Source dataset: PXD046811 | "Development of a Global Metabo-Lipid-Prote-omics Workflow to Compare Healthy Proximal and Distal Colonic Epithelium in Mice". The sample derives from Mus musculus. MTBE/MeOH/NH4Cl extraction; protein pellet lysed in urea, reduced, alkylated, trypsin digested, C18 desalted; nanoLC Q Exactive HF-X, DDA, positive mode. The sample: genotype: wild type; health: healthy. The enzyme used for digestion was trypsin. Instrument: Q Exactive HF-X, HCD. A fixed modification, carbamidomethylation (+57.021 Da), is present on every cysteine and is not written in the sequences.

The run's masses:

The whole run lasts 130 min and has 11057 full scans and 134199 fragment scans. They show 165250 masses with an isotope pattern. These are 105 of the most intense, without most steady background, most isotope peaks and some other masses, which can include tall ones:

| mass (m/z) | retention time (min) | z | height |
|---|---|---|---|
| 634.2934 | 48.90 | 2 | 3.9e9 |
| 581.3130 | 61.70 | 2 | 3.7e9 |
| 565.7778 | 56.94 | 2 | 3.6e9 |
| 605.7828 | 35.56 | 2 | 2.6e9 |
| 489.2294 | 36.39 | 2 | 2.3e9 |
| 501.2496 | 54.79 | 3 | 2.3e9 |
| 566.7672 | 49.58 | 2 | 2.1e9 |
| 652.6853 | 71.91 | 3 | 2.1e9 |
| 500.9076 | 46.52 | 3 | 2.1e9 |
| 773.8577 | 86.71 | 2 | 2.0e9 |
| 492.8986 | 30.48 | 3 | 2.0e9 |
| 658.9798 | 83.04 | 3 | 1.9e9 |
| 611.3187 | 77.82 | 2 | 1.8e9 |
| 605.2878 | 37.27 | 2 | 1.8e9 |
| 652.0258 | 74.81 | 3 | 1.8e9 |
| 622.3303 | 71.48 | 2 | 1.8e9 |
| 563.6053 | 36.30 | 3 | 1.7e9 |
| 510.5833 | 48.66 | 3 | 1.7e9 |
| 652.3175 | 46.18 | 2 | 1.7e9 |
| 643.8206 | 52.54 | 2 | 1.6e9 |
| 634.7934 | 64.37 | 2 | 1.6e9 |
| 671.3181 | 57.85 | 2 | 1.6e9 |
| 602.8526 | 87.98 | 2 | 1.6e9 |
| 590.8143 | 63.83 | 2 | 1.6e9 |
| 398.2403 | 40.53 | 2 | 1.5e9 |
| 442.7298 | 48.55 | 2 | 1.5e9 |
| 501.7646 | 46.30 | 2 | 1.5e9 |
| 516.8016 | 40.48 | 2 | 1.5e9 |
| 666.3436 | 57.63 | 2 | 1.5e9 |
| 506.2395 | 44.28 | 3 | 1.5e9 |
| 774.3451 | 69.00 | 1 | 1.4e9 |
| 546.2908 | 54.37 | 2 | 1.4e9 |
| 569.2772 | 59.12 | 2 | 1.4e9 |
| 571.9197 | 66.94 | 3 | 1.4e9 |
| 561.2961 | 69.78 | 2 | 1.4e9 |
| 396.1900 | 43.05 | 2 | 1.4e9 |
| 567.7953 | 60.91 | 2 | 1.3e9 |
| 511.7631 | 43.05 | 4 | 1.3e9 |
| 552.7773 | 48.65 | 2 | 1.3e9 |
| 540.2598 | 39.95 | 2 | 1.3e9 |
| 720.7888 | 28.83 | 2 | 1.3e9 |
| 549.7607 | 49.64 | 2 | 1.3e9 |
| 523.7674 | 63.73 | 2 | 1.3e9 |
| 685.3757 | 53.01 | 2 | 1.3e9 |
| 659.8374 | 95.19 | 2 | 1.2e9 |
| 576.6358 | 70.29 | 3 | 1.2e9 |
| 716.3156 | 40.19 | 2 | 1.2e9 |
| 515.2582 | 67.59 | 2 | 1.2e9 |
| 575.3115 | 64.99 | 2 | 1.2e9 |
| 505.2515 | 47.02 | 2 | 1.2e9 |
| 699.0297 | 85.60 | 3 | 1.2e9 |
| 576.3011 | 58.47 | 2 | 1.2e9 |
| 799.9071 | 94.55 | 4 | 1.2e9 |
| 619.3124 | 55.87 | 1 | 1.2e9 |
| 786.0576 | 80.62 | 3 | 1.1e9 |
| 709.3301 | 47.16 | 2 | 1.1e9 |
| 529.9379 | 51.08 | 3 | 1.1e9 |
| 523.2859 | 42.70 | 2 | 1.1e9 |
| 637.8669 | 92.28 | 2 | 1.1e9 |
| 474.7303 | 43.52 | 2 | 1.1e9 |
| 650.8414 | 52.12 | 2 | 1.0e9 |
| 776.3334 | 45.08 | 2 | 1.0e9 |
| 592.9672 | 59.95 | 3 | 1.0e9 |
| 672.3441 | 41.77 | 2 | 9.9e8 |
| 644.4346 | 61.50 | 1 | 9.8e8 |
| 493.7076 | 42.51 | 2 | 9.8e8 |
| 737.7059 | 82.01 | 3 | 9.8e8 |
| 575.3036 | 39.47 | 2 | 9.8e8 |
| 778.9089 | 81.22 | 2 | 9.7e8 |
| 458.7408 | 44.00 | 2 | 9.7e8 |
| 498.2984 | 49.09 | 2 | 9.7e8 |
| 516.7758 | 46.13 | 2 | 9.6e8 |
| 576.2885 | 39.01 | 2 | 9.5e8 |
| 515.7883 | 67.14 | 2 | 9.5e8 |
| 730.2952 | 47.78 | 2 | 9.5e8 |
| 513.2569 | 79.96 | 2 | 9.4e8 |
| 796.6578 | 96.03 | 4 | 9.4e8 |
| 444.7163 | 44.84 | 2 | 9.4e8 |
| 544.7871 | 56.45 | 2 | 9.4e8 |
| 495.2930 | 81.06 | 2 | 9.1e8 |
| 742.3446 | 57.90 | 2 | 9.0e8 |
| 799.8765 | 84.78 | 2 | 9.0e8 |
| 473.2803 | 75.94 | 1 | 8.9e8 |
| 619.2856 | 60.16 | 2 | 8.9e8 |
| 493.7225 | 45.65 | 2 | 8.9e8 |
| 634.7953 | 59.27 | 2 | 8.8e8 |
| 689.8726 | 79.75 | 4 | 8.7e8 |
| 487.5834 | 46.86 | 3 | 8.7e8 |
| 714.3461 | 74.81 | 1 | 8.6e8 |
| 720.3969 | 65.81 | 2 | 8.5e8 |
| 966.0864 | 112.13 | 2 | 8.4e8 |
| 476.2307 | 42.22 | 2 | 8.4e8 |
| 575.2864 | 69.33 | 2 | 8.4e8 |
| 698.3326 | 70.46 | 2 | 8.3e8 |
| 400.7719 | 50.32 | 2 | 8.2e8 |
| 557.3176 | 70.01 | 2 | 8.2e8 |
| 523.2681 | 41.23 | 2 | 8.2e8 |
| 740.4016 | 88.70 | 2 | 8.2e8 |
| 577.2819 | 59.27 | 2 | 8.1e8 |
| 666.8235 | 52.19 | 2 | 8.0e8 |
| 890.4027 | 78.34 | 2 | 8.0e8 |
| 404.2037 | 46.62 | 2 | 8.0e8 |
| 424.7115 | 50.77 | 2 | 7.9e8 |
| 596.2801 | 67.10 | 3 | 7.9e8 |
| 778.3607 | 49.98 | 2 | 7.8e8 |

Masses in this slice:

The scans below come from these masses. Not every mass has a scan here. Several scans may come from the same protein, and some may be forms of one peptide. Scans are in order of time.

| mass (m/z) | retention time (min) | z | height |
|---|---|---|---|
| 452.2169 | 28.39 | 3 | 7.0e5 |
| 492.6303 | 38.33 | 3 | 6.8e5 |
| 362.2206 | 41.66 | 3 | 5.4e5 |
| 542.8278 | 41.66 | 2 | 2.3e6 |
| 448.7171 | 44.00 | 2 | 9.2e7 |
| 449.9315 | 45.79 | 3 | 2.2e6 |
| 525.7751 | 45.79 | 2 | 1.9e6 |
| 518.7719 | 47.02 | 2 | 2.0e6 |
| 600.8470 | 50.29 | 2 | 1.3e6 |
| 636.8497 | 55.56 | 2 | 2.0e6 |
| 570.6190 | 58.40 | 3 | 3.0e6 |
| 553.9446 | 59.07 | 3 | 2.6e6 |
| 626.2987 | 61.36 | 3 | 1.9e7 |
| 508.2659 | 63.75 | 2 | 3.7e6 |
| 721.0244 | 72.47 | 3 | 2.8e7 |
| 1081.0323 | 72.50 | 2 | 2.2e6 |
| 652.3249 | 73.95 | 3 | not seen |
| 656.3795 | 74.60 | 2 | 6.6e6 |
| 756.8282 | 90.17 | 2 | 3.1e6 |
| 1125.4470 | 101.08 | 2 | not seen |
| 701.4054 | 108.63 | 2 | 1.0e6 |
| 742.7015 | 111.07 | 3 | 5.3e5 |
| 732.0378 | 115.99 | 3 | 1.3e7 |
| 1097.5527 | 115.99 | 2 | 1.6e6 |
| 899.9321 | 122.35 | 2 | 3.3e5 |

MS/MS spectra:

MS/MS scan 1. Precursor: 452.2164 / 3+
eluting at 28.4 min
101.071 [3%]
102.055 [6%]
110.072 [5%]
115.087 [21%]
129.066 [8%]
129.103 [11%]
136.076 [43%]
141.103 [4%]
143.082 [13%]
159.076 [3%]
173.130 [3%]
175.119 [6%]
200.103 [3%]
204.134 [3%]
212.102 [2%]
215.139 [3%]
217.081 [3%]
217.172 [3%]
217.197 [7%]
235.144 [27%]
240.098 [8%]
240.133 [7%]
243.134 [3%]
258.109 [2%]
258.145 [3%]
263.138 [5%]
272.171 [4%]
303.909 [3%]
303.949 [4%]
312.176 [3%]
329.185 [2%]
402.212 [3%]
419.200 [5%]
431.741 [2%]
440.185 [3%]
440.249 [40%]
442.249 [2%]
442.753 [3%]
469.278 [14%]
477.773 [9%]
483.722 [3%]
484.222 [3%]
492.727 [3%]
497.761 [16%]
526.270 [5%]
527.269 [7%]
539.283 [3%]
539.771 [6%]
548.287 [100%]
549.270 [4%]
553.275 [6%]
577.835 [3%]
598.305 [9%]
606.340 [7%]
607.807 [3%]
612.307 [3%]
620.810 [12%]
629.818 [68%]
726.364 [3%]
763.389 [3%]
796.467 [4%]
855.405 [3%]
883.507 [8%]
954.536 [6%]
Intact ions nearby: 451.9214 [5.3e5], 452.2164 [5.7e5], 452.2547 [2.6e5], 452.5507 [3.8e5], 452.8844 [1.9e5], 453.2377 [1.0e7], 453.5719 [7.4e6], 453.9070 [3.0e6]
Match: EQLEEQASQHR, probable, 90%
Ions assigned: {"imm. Q": 101.071, "a1": 102.055, "imm. H": 110.072, "y1": 175.119, "b2-H2O": 240.098, "b2": 258.109, "y2": 312.176, "y7-H2O²⁺": 419.200, "y8-H2O²⁺": 483.722, "y8-H2O²⁺+i": 484.222, "y8²⁺": 492.727, "y4": 527.269, "y9²⁺": 549.270, "y5": 598.305, "y6": 726.364, "y7": 855.405}

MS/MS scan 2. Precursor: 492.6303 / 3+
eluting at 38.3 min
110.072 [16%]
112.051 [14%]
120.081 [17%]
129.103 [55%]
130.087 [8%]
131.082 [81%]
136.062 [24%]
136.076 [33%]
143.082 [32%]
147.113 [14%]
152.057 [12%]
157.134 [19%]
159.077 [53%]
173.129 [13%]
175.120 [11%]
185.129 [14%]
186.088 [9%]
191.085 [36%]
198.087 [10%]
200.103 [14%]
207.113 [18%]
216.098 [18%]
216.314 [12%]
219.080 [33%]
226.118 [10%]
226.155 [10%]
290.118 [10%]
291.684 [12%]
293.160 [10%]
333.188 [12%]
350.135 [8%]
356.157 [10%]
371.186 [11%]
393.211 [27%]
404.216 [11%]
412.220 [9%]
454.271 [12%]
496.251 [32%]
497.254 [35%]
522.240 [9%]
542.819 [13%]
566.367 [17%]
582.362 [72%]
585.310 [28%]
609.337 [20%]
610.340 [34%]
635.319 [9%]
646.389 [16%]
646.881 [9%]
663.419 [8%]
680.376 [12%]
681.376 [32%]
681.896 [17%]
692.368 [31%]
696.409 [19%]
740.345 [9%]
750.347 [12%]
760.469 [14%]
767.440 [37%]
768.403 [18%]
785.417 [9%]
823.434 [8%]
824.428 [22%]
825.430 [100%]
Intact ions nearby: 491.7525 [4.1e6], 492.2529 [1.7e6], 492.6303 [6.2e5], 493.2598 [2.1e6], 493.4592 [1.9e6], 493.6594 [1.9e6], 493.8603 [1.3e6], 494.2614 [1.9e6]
Match: LAFQQKPPPPPKK, probable, 90%
Ions assigned: {"imm. F": 120.081, "y1-H2O": 129.103, "y1-NH3": 130.087, "y1": 147.113, "a2": 157.134, "b2": 185.129, "y5": 566.367, "y6": 663.419, "y12²⁺": 681.896, "y7": 760.469}
Apparently also in the isolation window: SAGSALYASR, charge 2, m/z 491.75; its peaks: b2 159.077, y1 175.120, b3 216.098, y3 333.188, y4 496.251, y5 609.337, y6 680.376, y8 824.428

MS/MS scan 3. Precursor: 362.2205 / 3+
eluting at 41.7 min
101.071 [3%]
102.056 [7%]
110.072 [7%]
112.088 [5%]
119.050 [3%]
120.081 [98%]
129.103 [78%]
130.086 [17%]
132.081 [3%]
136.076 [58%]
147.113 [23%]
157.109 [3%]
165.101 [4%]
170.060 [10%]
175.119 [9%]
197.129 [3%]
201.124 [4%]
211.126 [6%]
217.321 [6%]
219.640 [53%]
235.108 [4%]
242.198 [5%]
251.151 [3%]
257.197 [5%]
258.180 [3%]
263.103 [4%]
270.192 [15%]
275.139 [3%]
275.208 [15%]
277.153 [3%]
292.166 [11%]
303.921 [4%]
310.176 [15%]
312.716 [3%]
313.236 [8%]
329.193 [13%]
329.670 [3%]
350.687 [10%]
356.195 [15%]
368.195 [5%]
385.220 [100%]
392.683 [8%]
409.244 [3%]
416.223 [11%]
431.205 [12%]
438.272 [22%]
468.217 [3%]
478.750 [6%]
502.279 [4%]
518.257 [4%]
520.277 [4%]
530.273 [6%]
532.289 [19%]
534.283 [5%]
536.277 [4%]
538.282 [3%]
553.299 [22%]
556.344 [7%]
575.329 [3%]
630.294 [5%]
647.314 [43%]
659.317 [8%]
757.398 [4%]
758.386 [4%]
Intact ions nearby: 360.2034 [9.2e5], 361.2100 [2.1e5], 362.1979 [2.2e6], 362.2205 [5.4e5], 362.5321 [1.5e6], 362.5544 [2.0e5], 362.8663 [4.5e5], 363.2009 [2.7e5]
Match: KVLSGALSPGR, probable, 90%
Ions assigned: {"imm. R-NH3": 112.088, "y1-H2O": 157.109, "y3²⁺": 165.101, "y1": 175.119, "y6-NH3²⁺": 292.166, "y3": 329.193, "y4": 416.223, "b6": 556.344}

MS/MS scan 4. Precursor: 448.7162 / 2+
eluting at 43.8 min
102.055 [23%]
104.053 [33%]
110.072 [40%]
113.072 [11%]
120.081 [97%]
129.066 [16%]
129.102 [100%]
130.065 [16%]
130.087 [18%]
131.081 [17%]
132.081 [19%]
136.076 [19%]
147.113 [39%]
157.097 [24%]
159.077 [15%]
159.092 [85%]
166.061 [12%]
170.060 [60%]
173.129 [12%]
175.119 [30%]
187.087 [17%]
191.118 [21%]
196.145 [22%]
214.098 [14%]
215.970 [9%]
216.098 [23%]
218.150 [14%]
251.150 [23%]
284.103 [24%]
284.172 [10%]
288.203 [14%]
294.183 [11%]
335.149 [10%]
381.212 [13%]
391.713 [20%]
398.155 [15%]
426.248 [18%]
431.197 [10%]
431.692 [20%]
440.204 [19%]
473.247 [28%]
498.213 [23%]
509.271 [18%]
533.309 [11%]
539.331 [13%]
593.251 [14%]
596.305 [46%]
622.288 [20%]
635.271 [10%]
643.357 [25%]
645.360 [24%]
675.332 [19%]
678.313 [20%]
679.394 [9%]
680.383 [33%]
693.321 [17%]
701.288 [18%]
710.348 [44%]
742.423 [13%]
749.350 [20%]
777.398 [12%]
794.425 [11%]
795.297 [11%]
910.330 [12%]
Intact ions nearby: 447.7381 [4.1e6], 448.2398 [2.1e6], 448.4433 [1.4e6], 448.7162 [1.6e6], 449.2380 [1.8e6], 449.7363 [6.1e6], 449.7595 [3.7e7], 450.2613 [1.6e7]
Match: WNSGASFK, confident, 99%
Ions assigned: {"imm. F": 120.081, "y1-H2O": 129.102, "y1-NH3": 130.087, "y1": 147.113, "imm. W": 159.092, "internal-SGA": 216.098, "b2-NH3": 284.103, "y2": 294.183, "y3": 381.212, "parent-NH3²⁺": 440.204, "b5-H2O": 498.213, "y5": 509.271, "y6": 596.305, "y7-NH3": 693.321, "y7": 710.348}

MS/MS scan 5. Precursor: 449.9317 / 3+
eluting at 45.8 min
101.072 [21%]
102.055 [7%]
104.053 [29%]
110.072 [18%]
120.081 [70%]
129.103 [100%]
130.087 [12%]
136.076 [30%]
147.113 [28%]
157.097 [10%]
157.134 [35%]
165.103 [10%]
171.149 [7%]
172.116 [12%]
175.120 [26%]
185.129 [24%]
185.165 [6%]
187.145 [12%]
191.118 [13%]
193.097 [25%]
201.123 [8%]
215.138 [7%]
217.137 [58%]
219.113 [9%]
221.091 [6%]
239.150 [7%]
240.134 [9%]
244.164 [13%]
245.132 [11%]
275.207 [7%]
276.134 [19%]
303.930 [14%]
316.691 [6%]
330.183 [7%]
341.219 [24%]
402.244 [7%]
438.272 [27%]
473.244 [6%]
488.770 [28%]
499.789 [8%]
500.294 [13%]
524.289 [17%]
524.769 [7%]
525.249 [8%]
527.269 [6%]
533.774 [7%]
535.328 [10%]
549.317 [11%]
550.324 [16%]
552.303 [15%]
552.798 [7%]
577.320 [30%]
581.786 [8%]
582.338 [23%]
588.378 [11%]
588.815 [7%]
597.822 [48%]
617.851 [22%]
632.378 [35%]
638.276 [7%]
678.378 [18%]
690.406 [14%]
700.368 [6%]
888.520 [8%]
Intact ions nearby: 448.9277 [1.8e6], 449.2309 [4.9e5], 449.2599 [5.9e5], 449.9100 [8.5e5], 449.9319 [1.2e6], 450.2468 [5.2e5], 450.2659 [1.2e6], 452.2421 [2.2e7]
Compared with scan 2, the neutral mass is about 128.10 Da lighter. Shared peaks include that scan's b2 and y1. Shifted by that mass, divided by the ion's charge: scan 2's y5 to 438.272 (y4 here), y6 to 535.328 (y5 here), y7 to 632.378 (y6 here), y12²⁺ to 617.851 (y11²⁺ here).
Match: LAFQQKPPPPPK, confident, 99%
Ions assigned: {"imm. Q": 101.072, "imm. F": 120.081, "y1-H2O": 129.103, "y1-NH3": 130.087, "y1": 147.113, "a2": 157.134, "b2": 185.129, "y2": 244.164, "y6²⁺": 316.691, "y3": 341.219, "y4": 438.272, "y5": 535.328, "y10²⁺": 582.338, "y11²⁺": 617.851, "y6": 632.378}

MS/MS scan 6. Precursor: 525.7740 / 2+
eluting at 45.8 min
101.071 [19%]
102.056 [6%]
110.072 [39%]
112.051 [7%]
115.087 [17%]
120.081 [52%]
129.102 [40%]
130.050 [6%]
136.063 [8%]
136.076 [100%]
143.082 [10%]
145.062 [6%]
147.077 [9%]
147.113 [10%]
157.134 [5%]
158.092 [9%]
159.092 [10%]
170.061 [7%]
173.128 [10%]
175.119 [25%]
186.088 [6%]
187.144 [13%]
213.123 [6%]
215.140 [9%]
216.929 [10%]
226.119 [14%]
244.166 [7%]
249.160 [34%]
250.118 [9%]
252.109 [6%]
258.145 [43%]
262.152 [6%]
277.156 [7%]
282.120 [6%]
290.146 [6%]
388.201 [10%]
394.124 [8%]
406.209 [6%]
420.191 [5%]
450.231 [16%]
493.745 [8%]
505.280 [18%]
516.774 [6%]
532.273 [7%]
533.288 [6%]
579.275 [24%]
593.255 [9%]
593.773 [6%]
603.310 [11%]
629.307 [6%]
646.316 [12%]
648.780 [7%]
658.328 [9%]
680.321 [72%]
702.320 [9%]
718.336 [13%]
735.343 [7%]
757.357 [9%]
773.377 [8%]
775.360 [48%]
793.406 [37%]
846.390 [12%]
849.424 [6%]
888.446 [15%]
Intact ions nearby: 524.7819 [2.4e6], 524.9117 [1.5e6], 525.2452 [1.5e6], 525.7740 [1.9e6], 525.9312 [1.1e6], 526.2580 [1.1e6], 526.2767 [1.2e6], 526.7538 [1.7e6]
Match: SGLLTETSSR, confident, 99%
Ions assigned: {"imm. E": 102.056, "b2": 145.062, "y1-NH3": 158.092, "y1": 175.119, "b3": 258.145, "y2": 262.152, "y7-H2O²⁺": 388.201, "y4": 450.231, "parent-H2O²⁺": 516.774, "y5": 579.275, "y6": 680.321, "y7": 793.406}

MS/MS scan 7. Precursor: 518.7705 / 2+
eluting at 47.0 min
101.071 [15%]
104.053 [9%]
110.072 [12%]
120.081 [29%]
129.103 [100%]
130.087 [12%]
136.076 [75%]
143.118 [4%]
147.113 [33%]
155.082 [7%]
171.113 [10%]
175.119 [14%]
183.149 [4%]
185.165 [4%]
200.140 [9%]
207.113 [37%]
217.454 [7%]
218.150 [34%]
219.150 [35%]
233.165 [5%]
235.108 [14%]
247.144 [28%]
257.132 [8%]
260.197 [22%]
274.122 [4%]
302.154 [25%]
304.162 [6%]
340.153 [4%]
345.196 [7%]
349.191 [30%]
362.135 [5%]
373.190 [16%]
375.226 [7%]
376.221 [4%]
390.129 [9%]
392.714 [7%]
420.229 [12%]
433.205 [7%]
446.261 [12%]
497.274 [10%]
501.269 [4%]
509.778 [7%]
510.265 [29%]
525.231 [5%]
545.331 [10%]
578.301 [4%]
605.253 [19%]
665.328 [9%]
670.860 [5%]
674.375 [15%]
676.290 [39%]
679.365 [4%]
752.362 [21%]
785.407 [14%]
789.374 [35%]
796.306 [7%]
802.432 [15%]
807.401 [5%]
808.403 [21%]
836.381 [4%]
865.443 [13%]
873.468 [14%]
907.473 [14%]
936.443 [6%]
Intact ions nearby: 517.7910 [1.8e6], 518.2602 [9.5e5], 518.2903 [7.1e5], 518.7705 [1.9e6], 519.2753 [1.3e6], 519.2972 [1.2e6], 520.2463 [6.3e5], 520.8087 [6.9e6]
Match: YAQEVADLK, confident, 99%
Ions assigned: {"imm. Q": 101.071, "y1-H2O": 129.103, "y1-NH3": 130.087, "imm. Y": 136.076, "y1": 147.113, "a2": 207.113, "b2": 235.108, "y2": 260.197, "y3": 375.226, "y7-H2O²⁺": 392.714, "y4": 446.261, "y5": 545.331, "y6": 674.375, "y7-NH3": 785.407, "y7": 802.432, "y8": 873.468}

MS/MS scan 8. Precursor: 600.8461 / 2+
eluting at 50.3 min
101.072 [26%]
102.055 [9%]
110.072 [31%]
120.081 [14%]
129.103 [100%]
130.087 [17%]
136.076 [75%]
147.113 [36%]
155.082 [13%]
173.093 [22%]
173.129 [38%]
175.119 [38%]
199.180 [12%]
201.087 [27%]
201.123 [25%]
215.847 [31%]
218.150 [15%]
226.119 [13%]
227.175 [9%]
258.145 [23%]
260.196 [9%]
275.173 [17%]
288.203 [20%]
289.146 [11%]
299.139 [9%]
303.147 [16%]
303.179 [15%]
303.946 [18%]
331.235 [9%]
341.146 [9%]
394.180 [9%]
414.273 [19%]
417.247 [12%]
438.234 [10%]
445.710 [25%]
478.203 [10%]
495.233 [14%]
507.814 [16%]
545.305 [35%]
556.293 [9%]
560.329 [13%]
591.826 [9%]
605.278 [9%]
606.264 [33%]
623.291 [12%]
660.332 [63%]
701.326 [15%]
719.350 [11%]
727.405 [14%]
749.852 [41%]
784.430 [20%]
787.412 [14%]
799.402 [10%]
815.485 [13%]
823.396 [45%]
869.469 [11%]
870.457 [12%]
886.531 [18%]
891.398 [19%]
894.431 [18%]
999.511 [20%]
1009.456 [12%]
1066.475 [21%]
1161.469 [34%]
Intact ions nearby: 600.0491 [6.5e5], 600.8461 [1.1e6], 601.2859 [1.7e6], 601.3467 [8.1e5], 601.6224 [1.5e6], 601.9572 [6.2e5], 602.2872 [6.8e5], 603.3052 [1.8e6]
Match: ADKAEEIIIAK, probable, 90%
Ions assigned: {"imm. E": 102.055, "y1-H2O": 129.103, "y1-NH3": 130.087, "y1": 147.113, "y2-NH3": 201.123, "y2": 218.150, "y3": 331.235, "y9²⁺": 507.814, "y7": 815.485, "b8": 870.457, "y8": 886.531}
Apparently also in the isolation window: QASHAQLGDAYDQEIR, charge 3, m/z 601.29; its peaks: y1 175.119, y2 288.203, y3 417.247, b5 495.233, y4 545.305, b6 623.291, y5 660.332, y6 823.396, y7 894.431, y8 1009.456, y9 1066.475

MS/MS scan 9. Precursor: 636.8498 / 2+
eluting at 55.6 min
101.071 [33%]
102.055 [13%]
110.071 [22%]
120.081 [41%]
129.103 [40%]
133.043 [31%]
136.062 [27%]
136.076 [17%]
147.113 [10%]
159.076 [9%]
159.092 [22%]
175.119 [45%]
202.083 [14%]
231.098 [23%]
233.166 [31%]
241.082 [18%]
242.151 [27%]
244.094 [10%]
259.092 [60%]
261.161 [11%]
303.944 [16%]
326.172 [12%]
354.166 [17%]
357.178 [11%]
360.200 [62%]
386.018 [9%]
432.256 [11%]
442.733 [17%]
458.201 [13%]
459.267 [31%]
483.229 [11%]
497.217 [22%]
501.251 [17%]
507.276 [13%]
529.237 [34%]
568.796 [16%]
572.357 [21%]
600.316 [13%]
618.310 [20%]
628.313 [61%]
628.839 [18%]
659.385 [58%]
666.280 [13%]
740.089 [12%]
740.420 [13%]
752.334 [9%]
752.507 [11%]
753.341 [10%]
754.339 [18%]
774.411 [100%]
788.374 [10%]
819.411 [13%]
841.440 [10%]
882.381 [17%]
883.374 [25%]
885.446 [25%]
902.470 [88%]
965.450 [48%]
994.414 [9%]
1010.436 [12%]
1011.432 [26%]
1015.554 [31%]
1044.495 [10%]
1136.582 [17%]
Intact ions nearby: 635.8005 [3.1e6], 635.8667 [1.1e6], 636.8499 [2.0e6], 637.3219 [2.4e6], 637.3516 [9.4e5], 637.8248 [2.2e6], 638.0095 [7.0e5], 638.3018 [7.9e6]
Match: RLEAELEAVSR, possible, 50%
Ions assigned: {"imm. E": 102.055, "y1": 175.119, "y4": 432.256, "b7": 841.440}
Apparently also in the isolation window: EEIQDSLVGQR, charge 2, m/z 637.32; its peaks: b2 259.092, y3 360.200, y4 459.267, y6 659.385, y7 774.411, y8 902.470, y9 1015.554

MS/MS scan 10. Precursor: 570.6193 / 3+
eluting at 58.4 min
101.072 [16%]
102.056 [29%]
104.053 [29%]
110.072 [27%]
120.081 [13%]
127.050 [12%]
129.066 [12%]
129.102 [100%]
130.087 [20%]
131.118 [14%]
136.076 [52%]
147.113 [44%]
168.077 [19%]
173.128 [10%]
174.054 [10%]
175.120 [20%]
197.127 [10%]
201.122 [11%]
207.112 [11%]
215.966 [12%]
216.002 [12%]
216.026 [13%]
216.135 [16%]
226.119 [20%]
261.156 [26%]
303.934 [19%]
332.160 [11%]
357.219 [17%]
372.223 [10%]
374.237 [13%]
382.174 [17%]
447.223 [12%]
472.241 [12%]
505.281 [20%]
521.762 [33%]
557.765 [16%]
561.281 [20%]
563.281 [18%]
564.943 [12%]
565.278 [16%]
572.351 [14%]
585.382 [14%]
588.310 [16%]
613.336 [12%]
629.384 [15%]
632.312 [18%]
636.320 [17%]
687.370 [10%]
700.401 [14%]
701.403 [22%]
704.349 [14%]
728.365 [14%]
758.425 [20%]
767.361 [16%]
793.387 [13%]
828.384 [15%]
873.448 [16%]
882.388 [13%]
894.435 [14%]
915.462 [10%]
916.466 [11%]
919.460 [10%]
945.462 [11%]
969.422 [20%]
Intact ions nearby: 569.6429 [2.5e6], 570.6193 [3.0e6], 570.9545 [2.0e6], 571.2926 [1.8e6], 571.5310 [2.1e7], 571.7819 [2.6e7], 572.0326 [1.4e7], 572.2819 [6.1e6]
Match: KNKEQLSDMMMINK, confident, 99%
Ions assigned: {"imm. Q": 101.072, "imm. E": 102.056, "imm. M": 104.053, "y1-H2O": 129.102, "y1-NH3": 130.087, "y1": 147.113, "b2-NH3": 226.119, "y2": 261.156, "y3": 374.237, "b8²⁺": 472.241, "y4": 505.281, "parent-NH3³⁺": 564.943, "parent-NH3³⁺+i": 565.278, "y5": 636.320, "y6": 767.361, "y7": 882.388, "y8": 969.422}

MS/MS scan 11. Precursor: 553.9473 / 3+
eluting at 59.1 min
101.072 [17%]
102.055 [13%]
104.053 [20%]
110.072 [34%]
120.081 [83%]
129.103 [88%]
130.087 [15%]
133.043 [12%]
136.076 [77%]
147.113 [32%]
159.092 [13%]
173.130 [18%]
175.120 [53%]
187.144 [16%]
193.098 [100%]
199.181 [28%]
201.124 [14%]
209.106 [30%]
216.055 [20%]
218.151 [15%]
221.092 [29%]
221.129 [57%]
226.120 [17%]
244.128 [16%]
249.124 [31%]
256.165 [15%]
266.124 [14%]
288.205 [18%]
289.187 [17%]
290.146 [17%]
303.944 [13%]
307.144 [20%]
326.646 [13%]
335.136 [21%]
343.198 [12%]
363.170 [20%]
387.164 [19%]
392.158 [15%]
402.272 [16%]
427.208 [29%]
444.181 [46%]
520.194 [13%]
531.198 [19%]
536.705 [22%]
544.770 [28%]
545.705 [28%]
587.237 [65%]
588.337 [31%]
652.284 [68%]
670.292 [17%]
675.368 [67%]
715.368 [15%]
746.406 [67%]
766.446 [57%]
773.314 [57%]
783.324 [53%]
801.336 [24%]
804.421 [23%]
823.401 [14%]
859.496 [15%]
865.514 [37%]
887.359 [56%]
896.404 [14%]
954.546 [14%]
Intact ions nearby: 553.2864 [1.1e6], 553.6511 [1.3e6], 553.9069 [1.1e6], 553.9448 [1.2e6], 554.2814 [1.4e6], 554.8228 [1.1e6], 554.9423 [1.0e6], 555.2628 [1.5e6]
Match: EFQHQMLASGELAAK, probable, 90%
Ions assigned: {"imm. Q": 101.072, "a1": 102.055, "imm. M": 104.053, "imm. H": 110.072, "imm. F": 120.081, "y1-H2O": 129.103, "y1-NH3": 130.087, "y1": 147.113, "y2-NH3": 201.124, "y2": 218.151, "a2": 249.124, "internal-LAA": 256.165, "y3": 289.187, "b5-H2O²⁺": 326.646, "b3-H2O": 387.164, "y4": 402.272, "y6": 588.337, "b5-H2O": 652.284, "b5": 670.292, "y7": 675.368, "y8": 746.406, "b6-H2O": 783.324, "b6": 801.336, "y9": 859.496, "b7-H2O": 896.404}

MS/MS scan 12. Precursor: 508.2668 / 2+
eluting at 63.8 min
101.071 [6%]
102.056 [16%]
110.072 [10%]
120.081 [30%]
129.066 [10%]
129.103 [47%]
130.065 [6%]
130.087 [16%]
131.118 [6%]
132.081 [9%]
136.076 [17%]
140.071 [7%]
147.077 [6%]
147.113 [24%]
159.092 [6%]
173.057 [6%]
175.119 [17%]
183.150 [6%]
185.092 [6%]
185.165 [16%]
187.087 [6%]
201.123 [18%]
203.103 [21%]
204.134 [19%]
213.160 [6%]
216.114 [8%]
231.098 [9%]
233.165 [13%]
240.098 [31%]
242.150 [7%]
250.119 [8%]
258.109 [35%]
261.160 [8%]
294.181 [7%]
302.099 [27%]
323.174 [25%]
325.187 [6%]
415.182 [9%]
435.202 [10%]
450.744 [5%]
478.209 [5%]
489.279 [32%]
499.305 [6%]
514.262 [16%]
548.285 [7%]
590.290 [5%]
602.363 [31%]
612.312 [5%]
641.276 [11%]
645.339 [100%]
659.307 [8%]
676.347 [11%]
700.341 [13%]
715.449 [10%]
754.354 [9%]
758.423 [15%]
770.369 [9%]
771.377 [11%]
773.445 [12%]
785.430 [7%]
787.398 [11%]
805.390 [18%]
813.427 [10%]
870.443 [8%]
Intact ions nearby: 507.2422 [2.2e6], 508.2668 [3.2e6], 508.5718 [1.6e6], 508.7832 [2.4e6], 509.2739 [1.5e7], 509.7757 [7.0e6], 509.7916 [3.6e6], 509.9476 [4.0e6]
Match: EQIPLMER, confident, 98%
Ions assigned: {"imm. Q": 101.071, "a1": 102.056, "y1": 175.119, "b2-H2O": 240.098, "b2": 258.109, "y5²⁺": 323.174, "y3": 435.202, "y4": 548.285, "y5": 645.339, "y6": 758.423}

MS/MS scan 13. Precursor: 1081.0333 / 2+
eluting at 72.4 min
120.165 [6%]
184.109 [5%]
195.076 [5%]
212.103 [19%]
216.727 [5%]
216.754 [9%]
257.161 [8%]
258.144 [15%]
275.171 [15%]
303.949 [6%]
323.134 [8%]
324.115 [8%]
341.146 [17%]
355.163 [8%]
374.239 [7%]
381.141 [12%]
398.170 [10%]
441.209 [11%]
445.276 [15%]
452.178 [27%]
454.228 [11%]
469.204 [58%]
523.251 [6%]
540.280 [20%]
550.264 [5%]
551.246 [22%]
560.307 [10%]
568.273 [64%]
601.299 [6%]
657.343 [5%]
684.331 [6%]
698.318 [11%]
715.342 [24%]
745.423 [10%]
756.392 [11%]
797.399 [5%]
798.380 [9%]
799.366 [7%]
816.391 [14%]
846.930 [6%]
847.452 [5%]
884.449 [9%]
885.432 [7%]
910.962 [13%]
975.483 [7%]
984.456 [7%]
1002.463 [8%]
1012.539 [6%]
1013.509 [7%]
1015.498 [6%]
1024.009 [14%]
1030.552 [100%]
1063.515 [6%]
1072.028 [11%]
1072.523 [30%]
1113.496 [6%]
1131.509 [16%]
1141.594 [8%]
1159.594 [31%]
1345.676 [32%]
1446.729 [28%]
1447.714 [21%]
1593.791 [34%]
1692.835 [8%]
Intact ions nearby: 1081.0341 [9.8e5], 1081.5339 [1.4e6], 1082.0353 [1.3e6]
Match: NPEGAVFTWEPSTGKDAVQK, confident, 99%
Ions assigned: {"a2": 184.109, "b2-NH3": 195.076, "b2": 212.103, "y2-H2O": 257.161, "y2-NH3": 258.144, "y2": 275.171, "b3-H2O": 323.134, "b3-NH3": 324.115, "b3": 341.146, "internal-PEGA": 355.163, "y3": 374.239, "b4-NH3": 381.141, "b4": 398.170, "a5": 441.209, "y4": 445.276, "b5-NH3": 452.178, "internal-PEGAV": 454.228, "b5": 469.204, "a6": 540.280, "b6-H2O": 550.264, "b6-NH3": 551.246, "y5": 560.307, "b6": 568.273, "internal-PEGAVF": 601.299, "b7-NH3": 698.318, "b7": 715.342, "y7": 745.423, "y14²⁺": 797.399, "b8-H2O": 798.380, "b8-NH3": 799.366, "b8": 816.391, "y15²⁺": 846.930, "y17²⁺": 910.962, "y18²⁺": 975.483, "b9-H2O": 984.456, "b9": 1002.463, "y10-H2O": 1012.539, "y19-NH3²⁺": 1015.498, "y19²⁺": 1024.009, "y10": 1030.552, "parent-H2O²⁺": 1072.028, "parent-NH3²⁺": 1072.523, "b10-H2O": 1113.496, "b10": 1131.509, "y11-H2O": 1141.594, "y11": 1159.594, "y12": 1345.676, "y13": 1446.729, "y14": 1593.791}

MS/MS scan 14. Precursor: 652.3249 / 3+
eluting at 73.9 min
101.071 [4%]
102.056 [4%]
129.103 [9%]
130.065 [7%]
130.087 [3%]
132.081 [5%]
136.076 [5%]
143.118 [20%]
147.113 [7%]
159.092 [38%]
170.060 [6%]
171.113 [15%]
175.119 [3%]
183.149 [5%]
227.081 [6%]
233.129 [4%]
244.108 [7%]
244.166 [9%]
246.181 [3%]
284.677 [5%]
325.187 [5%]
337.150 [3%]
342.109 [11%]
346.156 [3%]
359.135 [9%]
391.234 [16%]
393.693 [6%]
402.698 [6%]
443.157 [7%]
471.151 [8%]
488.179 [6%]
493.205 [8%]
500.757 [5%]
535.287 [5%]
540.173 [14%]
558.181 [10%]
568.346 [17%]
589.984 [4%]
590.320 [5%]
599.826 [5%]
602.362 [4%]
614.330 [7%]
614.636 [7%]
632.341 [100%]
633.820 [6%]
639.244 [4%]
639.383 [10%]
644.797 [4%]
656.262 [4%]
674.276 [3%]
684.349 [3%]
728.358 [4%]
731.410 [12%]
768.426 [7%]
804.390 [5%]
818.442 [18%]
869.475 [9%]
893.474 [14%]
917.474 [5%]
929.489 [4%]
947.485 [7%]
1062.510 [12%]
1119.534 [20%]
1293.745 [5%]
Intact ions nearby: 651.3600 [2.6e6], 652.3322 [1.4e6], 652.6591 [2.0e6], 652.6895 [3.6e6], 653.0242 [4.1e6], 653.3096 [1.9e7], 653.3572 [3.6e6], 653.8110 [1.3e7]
Match: LPYDVTPEQALSHEEVK, probable, 90%
Ions assigned: {"imm. Q": 101.071, "imm. E": 102.056, "y1-H2O": 129.103, "y1-NH3": 130.087, "imm. Y": 136.076, "y1": 147.113, "a2": 183.149, "y2": 246.181, "y16³⁺": 614.636, "y11²⁺": 633.820, "y12²⁺": 684.349, "y6": 728.358}
Apparently also in the isolation window: WGDESVPGSPFK, charge 2, m/z 653.31; its peaks: b2 244.108, b3 359.135, y3 391.234, b4 488.179, y5 535.287, y6 632.341, b6 674.276, y7 731.410, y8 818.442, y9 947.485, y10 1062.510, y11 1119.534

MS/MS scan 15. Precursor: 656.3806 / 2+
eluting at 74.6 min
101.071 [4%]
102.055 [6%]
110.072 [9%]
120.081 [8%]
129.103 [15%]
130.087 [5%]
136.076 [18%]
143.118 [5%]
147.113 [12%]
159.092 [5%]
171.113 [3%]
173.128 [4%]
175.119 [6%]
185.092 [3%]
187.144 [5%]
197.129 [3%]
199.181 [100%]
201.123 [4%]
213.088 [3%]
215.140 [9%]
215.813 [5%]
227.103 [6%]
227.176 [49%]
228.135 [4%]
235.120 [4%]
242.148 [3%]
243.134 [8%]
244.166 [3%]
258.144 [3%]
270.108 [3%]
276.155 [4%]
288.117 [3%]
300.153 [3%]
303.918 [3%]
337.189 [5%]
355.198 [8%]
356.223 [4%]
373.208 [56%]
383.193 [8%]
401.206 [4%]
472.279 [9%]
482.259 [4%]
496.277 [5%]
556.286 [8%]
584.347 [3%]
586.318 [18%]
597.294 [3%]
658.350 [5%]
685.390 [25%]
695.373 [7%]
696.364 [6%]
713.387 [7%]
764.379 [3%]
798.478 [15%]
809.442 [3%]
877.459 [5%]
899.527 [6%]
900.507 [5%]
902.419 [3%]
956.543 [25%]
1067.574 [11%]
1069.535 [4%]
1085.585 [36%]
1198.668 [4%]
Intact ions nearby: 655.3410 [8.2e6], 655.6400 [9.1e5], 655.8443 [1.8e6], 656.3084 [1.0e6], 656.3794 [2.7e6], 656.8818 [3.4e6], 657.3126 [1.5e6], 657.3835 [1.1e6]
Match: LLEGTIVNVPEK, confident, 99%
Ions assigned: {"imm. E": 102.055, "y1-H2O": 129.103, "y1-NH3": 130.087, "y1": 147.113, "internal-TI-CO": 187.144, "internal-VP": 197.129, "a2": 199.181, "internal-TI": 215.140, "internal-PE": 227.103, "b2": 227.176, "internal-LE": 243.134, "y2-H2O": 258.144, "internal-EGT-H2O": 270.108, "y2": 276.155, "internal-EGT": 288.117, "internal-LEG": 300.153, "y3-H2O": 355.198, "b3": 356.223, "y3": 373.208, "internal-LEGT": 401.206, "y4": 472.279, "b5-H2O": 496.277, "y5": 586.318, "y6": 685.390, "y7": 798.478, "y8": 899.527, "y9": 956.543, "y10-H2O": 1067.574, "y10": 1085.585, "y11": 1198.668}

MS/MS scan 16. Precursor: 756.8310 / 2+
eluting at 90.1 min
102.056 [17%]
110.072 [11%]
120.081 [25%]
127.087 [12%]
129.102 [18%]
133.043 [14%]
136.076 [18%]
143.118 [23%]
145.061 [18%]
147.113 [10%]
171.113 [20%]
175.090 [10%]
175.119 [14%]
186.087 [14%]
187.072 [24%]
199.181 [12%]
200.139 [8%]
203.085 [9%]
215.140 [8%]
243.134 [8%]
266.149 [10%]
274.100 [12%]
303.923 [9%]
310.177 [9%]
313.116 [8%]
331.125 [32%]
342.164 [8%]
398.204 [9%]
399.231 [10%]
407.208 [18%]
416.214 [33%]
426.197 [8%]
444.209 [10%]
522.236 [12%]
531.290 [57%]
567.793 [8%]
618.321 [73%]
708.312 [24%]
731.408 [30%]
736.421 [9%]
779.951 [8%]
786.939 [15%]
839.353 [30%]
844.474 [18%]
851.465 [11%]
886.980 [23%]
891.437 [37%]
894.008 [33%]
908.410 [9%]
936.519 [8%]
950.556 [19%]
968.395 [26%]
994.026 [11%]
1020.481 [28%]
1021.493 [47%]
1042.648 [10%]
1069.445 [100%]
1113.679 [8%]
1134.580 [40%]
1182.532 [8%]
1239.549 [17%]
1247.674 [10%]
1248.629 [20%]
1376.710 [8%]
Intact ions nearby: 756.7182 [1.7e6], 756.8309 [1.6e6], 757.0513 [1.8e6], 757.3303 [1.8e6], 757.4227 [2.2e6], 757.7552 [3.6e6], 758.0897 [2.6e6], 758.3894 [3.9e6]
Match: SGEGITEMWDTMR, confident, 99%
Ions assigned: {"imm. E": 102.056, "b2": 145.061, "y1": 175.119, "b3": 274.100, "b4-H2O": 313.116, "b4": 331.125, "y3": 407.208, "a5": 416.214, "b5-H2O": 426.197, "b5": 444.209, "y4": 522.236, "y5": 708.312, "y6": 839.353, "y7": 968.395, "y8": 1069.445, "y9": 1182.532, "y10": 1239.549}
Apparently also in the isolation window: IIGVHQEDELLECLSPATSR, charge 3, m/z 756.38; its peaks: y5 531.290, y6 618.321, y7 731.408, y8 891.437, y9 1020.481, b9 1021.493, b10 1134.580, b12 1376.710

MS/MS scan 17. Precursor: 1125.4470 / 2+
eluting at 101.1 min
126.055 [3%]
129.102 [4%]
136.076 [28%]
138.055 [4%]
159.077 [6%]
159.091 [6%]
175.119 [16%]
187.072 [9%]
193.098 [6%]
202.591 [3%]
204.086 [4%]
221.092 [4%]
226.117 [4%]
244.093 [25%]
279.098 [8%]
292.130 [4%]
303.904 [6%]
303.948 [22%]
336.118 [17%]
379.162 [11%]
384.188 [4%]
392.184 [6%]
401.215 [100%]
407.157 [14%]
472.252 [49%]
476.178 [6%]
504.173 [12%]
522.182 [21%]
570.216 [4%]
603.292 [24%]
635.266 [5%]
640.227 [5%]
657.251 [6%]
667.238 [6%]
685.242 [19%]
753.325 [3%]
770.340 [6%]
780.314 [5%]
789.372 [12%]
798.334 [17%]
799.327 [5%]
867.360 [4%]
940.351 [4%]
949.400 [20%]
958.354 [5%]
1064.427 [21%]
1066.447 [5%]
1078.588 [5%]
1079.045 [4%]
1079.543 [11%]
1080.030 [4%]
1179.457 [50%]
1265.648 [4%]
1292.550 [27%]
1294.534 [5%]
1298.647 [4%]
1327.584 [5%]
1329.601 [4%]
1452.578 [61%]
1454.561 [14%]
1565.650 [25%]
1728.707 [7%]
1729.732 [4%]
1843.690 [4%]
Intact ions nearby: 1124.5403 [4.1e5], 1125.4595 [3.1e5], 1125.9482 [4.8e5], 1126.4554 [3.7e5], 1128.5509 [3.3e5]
Match: DAGYDYLCIDDCWMAPER, confident, 99%
Ions assigned: {"imm. Y": 136.076, "a2": 159.077, "imm. W": 159.091, "y1": 175.119, "b2": 187.072, "internal-GY-CO": 193.098, "internal-GY": 221.092, "b3": 244.093, "internal-YD": 279.098, "internal-AGY": 292.130, "internal-GYD": 336.118, "a4": 379.162, "y3-NH3": 384.188, "internal-DYL": 392.184, "y3": 401.215, "b4": 407.157, "y4": 472.252, "b5-H2O": 504.173, "b5": 522.182, "y5": 603.292, "a6": 657.251, "b6-H2O": 667.238, "b6": 685.242, "a7": 770.340, "b7-H2O": 780.314, "y6": 789.372, "b7": 798.334, "b8-H2O": 940.351, "y7": 949.400, "b8": 958.354, "y8": 1064.427, "y9": 1179.457, "y10": 1292.550, "y11": 1452.578, "y12": 1565.650, "y13": 1728.707}

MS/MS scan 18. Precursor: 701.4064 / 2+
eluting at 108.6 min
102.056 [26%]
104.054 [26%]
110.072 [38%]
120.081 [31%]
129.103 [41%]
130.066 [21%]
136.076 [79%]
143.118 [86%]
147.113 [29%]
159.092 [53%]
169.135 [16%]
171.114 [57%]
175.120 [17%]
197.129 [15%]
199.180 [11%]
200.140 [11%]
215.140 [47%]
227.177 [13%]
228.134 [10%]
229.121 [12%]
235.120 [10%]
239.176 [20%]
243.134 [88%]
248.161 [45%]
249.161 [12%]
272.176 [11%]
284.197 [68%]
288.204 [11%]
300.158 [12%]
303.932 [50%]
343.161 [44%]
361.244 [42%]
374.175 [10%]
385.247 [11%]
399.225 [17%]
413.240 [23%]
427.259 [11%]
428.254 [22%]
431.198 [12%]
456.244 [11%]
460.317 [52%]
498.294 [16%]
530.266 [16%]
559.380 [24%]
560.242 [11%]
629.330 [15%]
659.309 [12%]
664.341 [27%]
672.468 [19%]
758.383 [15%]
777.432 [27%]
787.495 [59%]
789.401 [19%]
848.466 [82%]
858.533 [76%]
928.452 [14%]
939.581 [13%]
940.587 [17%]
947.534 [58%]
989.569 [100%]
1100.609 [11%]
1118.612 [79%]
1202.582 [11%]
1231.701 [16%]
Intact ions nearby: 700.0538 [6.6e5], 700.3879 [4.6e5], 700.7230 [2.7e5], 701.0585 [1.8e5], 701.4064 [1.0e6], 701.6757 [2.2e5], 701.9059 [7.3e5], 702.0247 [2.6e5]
Match: GIIEMADLVVITK, confident, 99%
Ions assigned: {"imm. E": 102.056, "imm. M": 104.054, "y1-H2O": 129.103, "a2": 143.118, "y1": 147.113, "b2": 171.114, "internal-IT-H2O": 197.129, "internal-II-CO": 199.180, "internal-IT": 215.140, "internal-II": 227.177, "internal-IE": 243.134, "y2": 248.161, "b3": 284.197, "internal-ADL": 300.158, "y3": 361.244, "internal-IEM": 374.175, "y7-H2O²⁺": 385.247, "internal-ADLV": 399.225, "b4": 413.240, "internal-DLVV": 427.259, "internal-MADL": 431.198, "y4": 460.317, "y5": 559.380, "y6": 672.468, "y7": 787.495, "y8": 858.533, "y9": 989.569, "y10-H2O": 1100.609, "y10": 1118.612, "y11": 1231.701}
Apparently also in the isolation window: LDNLVAIFDINR, charge 2, m/z 701.89; its peaks: y1 175.120, b2 229.121, b3 343.161, b4 456.244, y5 664.341, y6 777.432, y7 848.466, y8 947.534

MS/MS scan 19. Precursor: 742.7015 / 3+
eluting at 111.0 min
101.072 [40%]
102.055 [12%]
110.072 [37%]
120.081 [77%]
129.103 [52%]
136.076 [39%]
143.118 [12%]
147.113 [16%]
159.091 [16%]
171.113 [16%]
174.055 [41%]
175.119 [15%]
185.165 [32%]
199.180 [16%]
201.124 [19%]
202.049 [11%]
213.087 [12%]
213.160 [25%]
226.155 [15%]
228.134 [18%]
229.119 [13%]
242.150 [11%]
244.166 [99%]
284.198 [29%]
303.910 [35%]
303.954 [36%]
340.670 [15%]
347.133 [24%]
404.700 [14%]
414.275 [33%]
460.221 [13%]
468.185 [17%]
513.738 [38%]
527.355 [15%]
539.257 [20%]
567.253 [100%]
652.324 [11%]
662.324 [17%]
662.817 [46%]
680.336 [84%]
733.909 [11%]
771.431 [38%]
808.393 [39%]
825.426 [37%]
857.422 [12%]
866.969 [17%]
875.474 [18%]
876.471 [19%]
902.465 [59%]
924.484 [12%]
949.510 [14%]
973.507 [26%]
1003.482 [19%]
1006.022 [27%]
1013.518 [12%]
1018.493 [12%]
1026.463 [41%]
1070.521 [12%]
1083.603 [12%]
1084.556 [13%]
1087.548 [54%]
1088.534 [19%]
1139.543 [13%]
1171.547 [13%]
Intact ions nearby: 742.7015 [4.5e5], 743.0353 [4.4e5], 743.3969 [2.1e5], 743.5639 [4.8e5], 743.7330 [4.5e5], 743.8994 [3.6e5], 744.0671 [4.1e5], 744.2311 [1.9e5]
Match: HTDNVIQW(+31.99)LNAMDEIGLPK, probable, 90%
Ions assigned: {"imm. Q": 101.072, "imm. E": 102.055, "imm. H": 110.072, "y1-H2O": 129.103, "internal-IG-CO": 143.118, "y1": 147.113, "imm. W": 159.091, "internal-IG": 171.113, "internal-VI-CO": 185.165, "internal-VI": 213.160, "y2-H2O": 226.155, "internal-LN": 228.134, "internal-IQ": 242.150, "y2": 244.166, "internal-IGL": 284.198, "b6²⁺": 340.670, "internal-QW(+31.99)": 347.133, "b7²⁺": 404.700, "y4": 414.275, "internal-IQW(+31.99)": 460.221, "b4": 468.185, "b8²⁺": 513.738, "y5": 527.355, "a5": 539.257, "b5": 567.253, "b6-H2O": 662.324, "b11²⁺": 662.817, "b6": 680.336, "y7": 771.431, "b7": 808.393, "y8": 902.465, "y9": 973.507, "b8": 1026.463, "y10-NH3": 1070.521, "y10": 1087.548, "b9": 1139.543}

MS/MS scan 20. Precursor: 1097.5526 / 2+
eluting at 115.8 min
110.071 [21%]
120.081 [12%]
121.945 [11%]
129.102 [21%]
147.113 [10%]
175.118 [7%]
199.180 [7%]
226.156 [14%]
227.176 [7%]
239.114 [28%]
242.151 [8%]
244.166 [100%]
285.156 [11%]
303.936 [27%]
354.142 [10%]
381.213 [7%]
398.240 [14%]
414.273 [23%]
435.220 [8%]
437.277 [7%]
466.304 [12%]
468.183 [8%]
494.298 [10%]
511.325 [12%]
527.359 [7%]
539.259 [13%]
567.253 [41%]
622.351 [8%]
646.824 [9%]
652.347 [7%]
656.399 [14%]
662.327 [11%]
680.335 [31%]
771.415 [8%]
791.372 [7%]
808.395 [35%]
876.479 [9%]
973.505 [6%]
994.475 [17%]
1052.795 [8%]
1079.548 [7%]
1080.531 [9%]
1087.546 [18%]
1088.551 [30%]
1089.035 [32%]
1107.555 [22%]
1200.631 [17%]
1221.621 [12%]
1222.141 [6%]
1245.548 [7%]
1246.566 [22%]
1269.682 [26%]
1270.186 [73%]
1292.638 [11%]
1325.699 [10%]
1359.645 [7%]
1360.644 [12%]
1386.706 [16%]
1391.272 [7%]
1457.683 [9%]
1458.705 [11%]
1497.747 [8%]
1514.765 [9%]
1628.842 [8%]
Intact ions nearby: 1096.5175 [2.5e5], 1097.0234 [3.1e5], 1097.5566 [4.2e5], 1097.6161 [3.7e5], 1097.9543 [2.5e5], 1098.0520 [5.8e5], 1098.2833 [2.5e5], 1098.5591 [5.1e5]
Against scan 19, the neutral mass is about 31.99 Da lighter. Recurring here: scan 19's b6, b7, y1, y2, y4, y5, y9 and y10. Moved by the same mass, divided by the ion's charge: that scan's b8 to 994.475, b9 to 1107.555, b11²⁺ to 646.824.
Match: HTDNVIQWLNAMDEIGLPK, confident, 99%
Ions assigned: {"imm. H": 110.071, "y1-H2O": 129.102, "y1": 147.113, "y2-H2O": 226.156, "b2": 239.114, "internal-IQ": 242.151, "y2": 244.166, "b3": 354.142, "y4": 414.273, "b4": 468.183, "y5": 527.359, "a5": 539.259, "b5": 567.253, "b11²⁺": 646.824, "y6": 656.399, "b6-H2O": 662.327, "b6": 680.335, "b7-NH3": 791.372, "b7": 808.395, "y9": 973.505, "b8": 994.475, "y10": 1087.546, "parent-H2O²⁺": 1088.551, "parent-NH3²⁺": 1089.035, "b9": 1107.555, "y11": 1200.631, "b11": 1292.638, "y12": 1386.706, "y13-NH3": 1497.747, "y13": 1514.765}

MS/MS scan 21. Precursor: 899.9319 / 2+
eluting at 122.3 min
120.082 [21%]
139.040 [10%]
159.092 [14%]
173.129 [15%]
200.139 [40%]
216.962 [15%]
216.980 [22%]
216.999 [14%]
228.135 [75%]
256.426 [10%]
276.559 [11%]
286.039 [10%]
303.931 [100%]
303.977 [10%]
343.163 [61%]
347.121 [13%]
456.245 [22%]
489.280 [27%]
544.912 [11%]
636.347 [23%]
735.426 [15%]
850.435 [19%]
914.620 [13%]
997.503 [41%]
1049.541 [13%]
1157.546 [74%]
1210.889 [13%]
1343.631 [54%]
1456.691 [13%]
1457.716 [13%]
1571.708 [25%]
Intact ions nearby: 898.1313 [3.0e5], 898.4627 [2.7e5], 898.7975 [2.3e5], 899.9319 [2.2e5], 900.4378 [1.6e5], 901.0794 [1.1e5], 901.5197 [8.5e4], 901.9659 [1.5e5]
Match: NLDLWCFDVFSLNR, confident, 99%
Ions assigned: {"imm. F": 120.082, "imm. W": 159.092, "a2": 200.139, "b2": 228.135, "b3": 343.163, "internal-WC": 347.121, "b4": 456.245, "y4": 489.280, "y5": 636.347, "y6": 735.426, "y7": 850.435, "y8": 997.503, "y9": 1157.546, "y10": 1343.631, "y11": 1456.691, "y12": 1571.708}

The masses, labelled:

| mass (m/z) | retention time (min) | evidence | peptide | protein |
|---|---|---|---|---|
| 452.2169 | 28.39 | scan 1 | EQLEEQASQHR | Clip2 |
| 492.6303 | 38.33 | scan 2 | LAFQQKPPPPPKK | Clpx |
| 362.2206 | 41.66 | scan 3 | KVLSGALSPGR | Mmaa |
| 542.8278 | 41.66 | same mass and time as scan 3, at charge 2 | KVLSGALSPGR | Mmaa |
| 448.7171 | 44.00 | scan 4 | WNSGASFK | Igh-VJ558 |
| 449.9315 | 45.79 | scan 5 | LAFQQKPPPPPK | Clpx |
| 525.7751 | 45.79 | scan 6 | SGLLTETSSR | Clip2 |
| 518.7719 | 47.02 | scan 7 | YAQEVADLK | Clip2 |
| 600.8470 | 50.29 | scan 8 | ADKAEEIIIAK | Tbce |
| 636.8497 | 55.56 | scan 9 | RLEAELEAVSR (uncertain) | Clip2, if the peptide is right |
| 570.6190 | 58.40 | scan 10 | KNKEQLSDMMMINK | Iqgap1 |
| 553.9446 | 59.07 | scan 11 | EFQHQMLASGELAAK | Mmaa |
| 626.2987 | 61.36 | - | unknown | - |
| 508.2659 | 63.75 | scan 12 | EQIPLMER | Mmaa |
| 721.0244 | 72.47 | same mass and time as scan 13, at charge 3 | NPEGAVFTWEPSTGKDAVQK | Igh-VJ558 |
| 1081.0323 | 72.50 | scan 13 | NPEGAVFTWEPSTGKDAVQK | Igh-VJ558 |
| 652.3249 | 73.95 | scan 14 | LPYDVTPEQALSHEEVK | Iqgap1 |
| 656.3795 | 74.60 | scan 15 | LLEGTIVNVPEK | Clpx |
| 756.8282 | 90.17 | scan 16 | SGEGITEMWDTMR | Mmaa |
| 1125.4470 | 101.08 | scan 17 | DAGYDYLCIDDCWMAPER | Gla |
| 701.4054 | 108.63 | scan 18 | GIIEMADLVVITK | Mmaa |
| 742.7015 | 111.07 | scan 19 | HTDNVIQW(+31.99)LNAMDEIGLPK | Iqgap1 |
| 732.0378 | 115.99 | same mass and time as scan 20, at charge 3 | HTDNVIQWLNAMDEIGLPK | Iqgap1 |
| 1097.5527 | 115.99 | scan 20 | HTDNVIQWLNAMDEIGLPK | Iqgap1 |
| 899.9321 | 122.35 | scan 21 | NLDLWCFDVFSLNR | Pde1b |

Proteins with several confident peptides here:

- Scans 1, 6 and 7: 3 peptides of CAP-Gly domain-containing linker protein 2 (Clip2, Q9Z0H8). These scans cover residues 338-347, 589-597 and 706-716 of its 1047 residues. Scan 9 may belong here too.
- Scans 2, 5 and 15: 3 peptides of ATP-dependent clpX-like chaperone, mitochondrial (Clpx, Q9JHS4). These scans cover residues 160-172 and 388-399 of its 634 residues.
- Scans 3, 11, 12, 16 and 18: 5 peptides of Methylmalonic aciduria type A homolog, mitochondrial (Mmaa, Q8C7H1). These scans cover residues 275-287, 328-355 and 384-402 of its 415 residues.
- Scans 4 and 13: 2 peptides of Igh protein (Igh-VJ558, Q99KA4). These scans cover residues 288-307 and 330-337 of its 487 residues.
- Scans 10, 14, 19 and 20: 3 peptides of Ras GTPase-activating-like protein IQGAP1 (Iqgap1, Q9JKF1). These scans cover residues 112-130, 940-953 and 1112-1128 of its 1657 residues.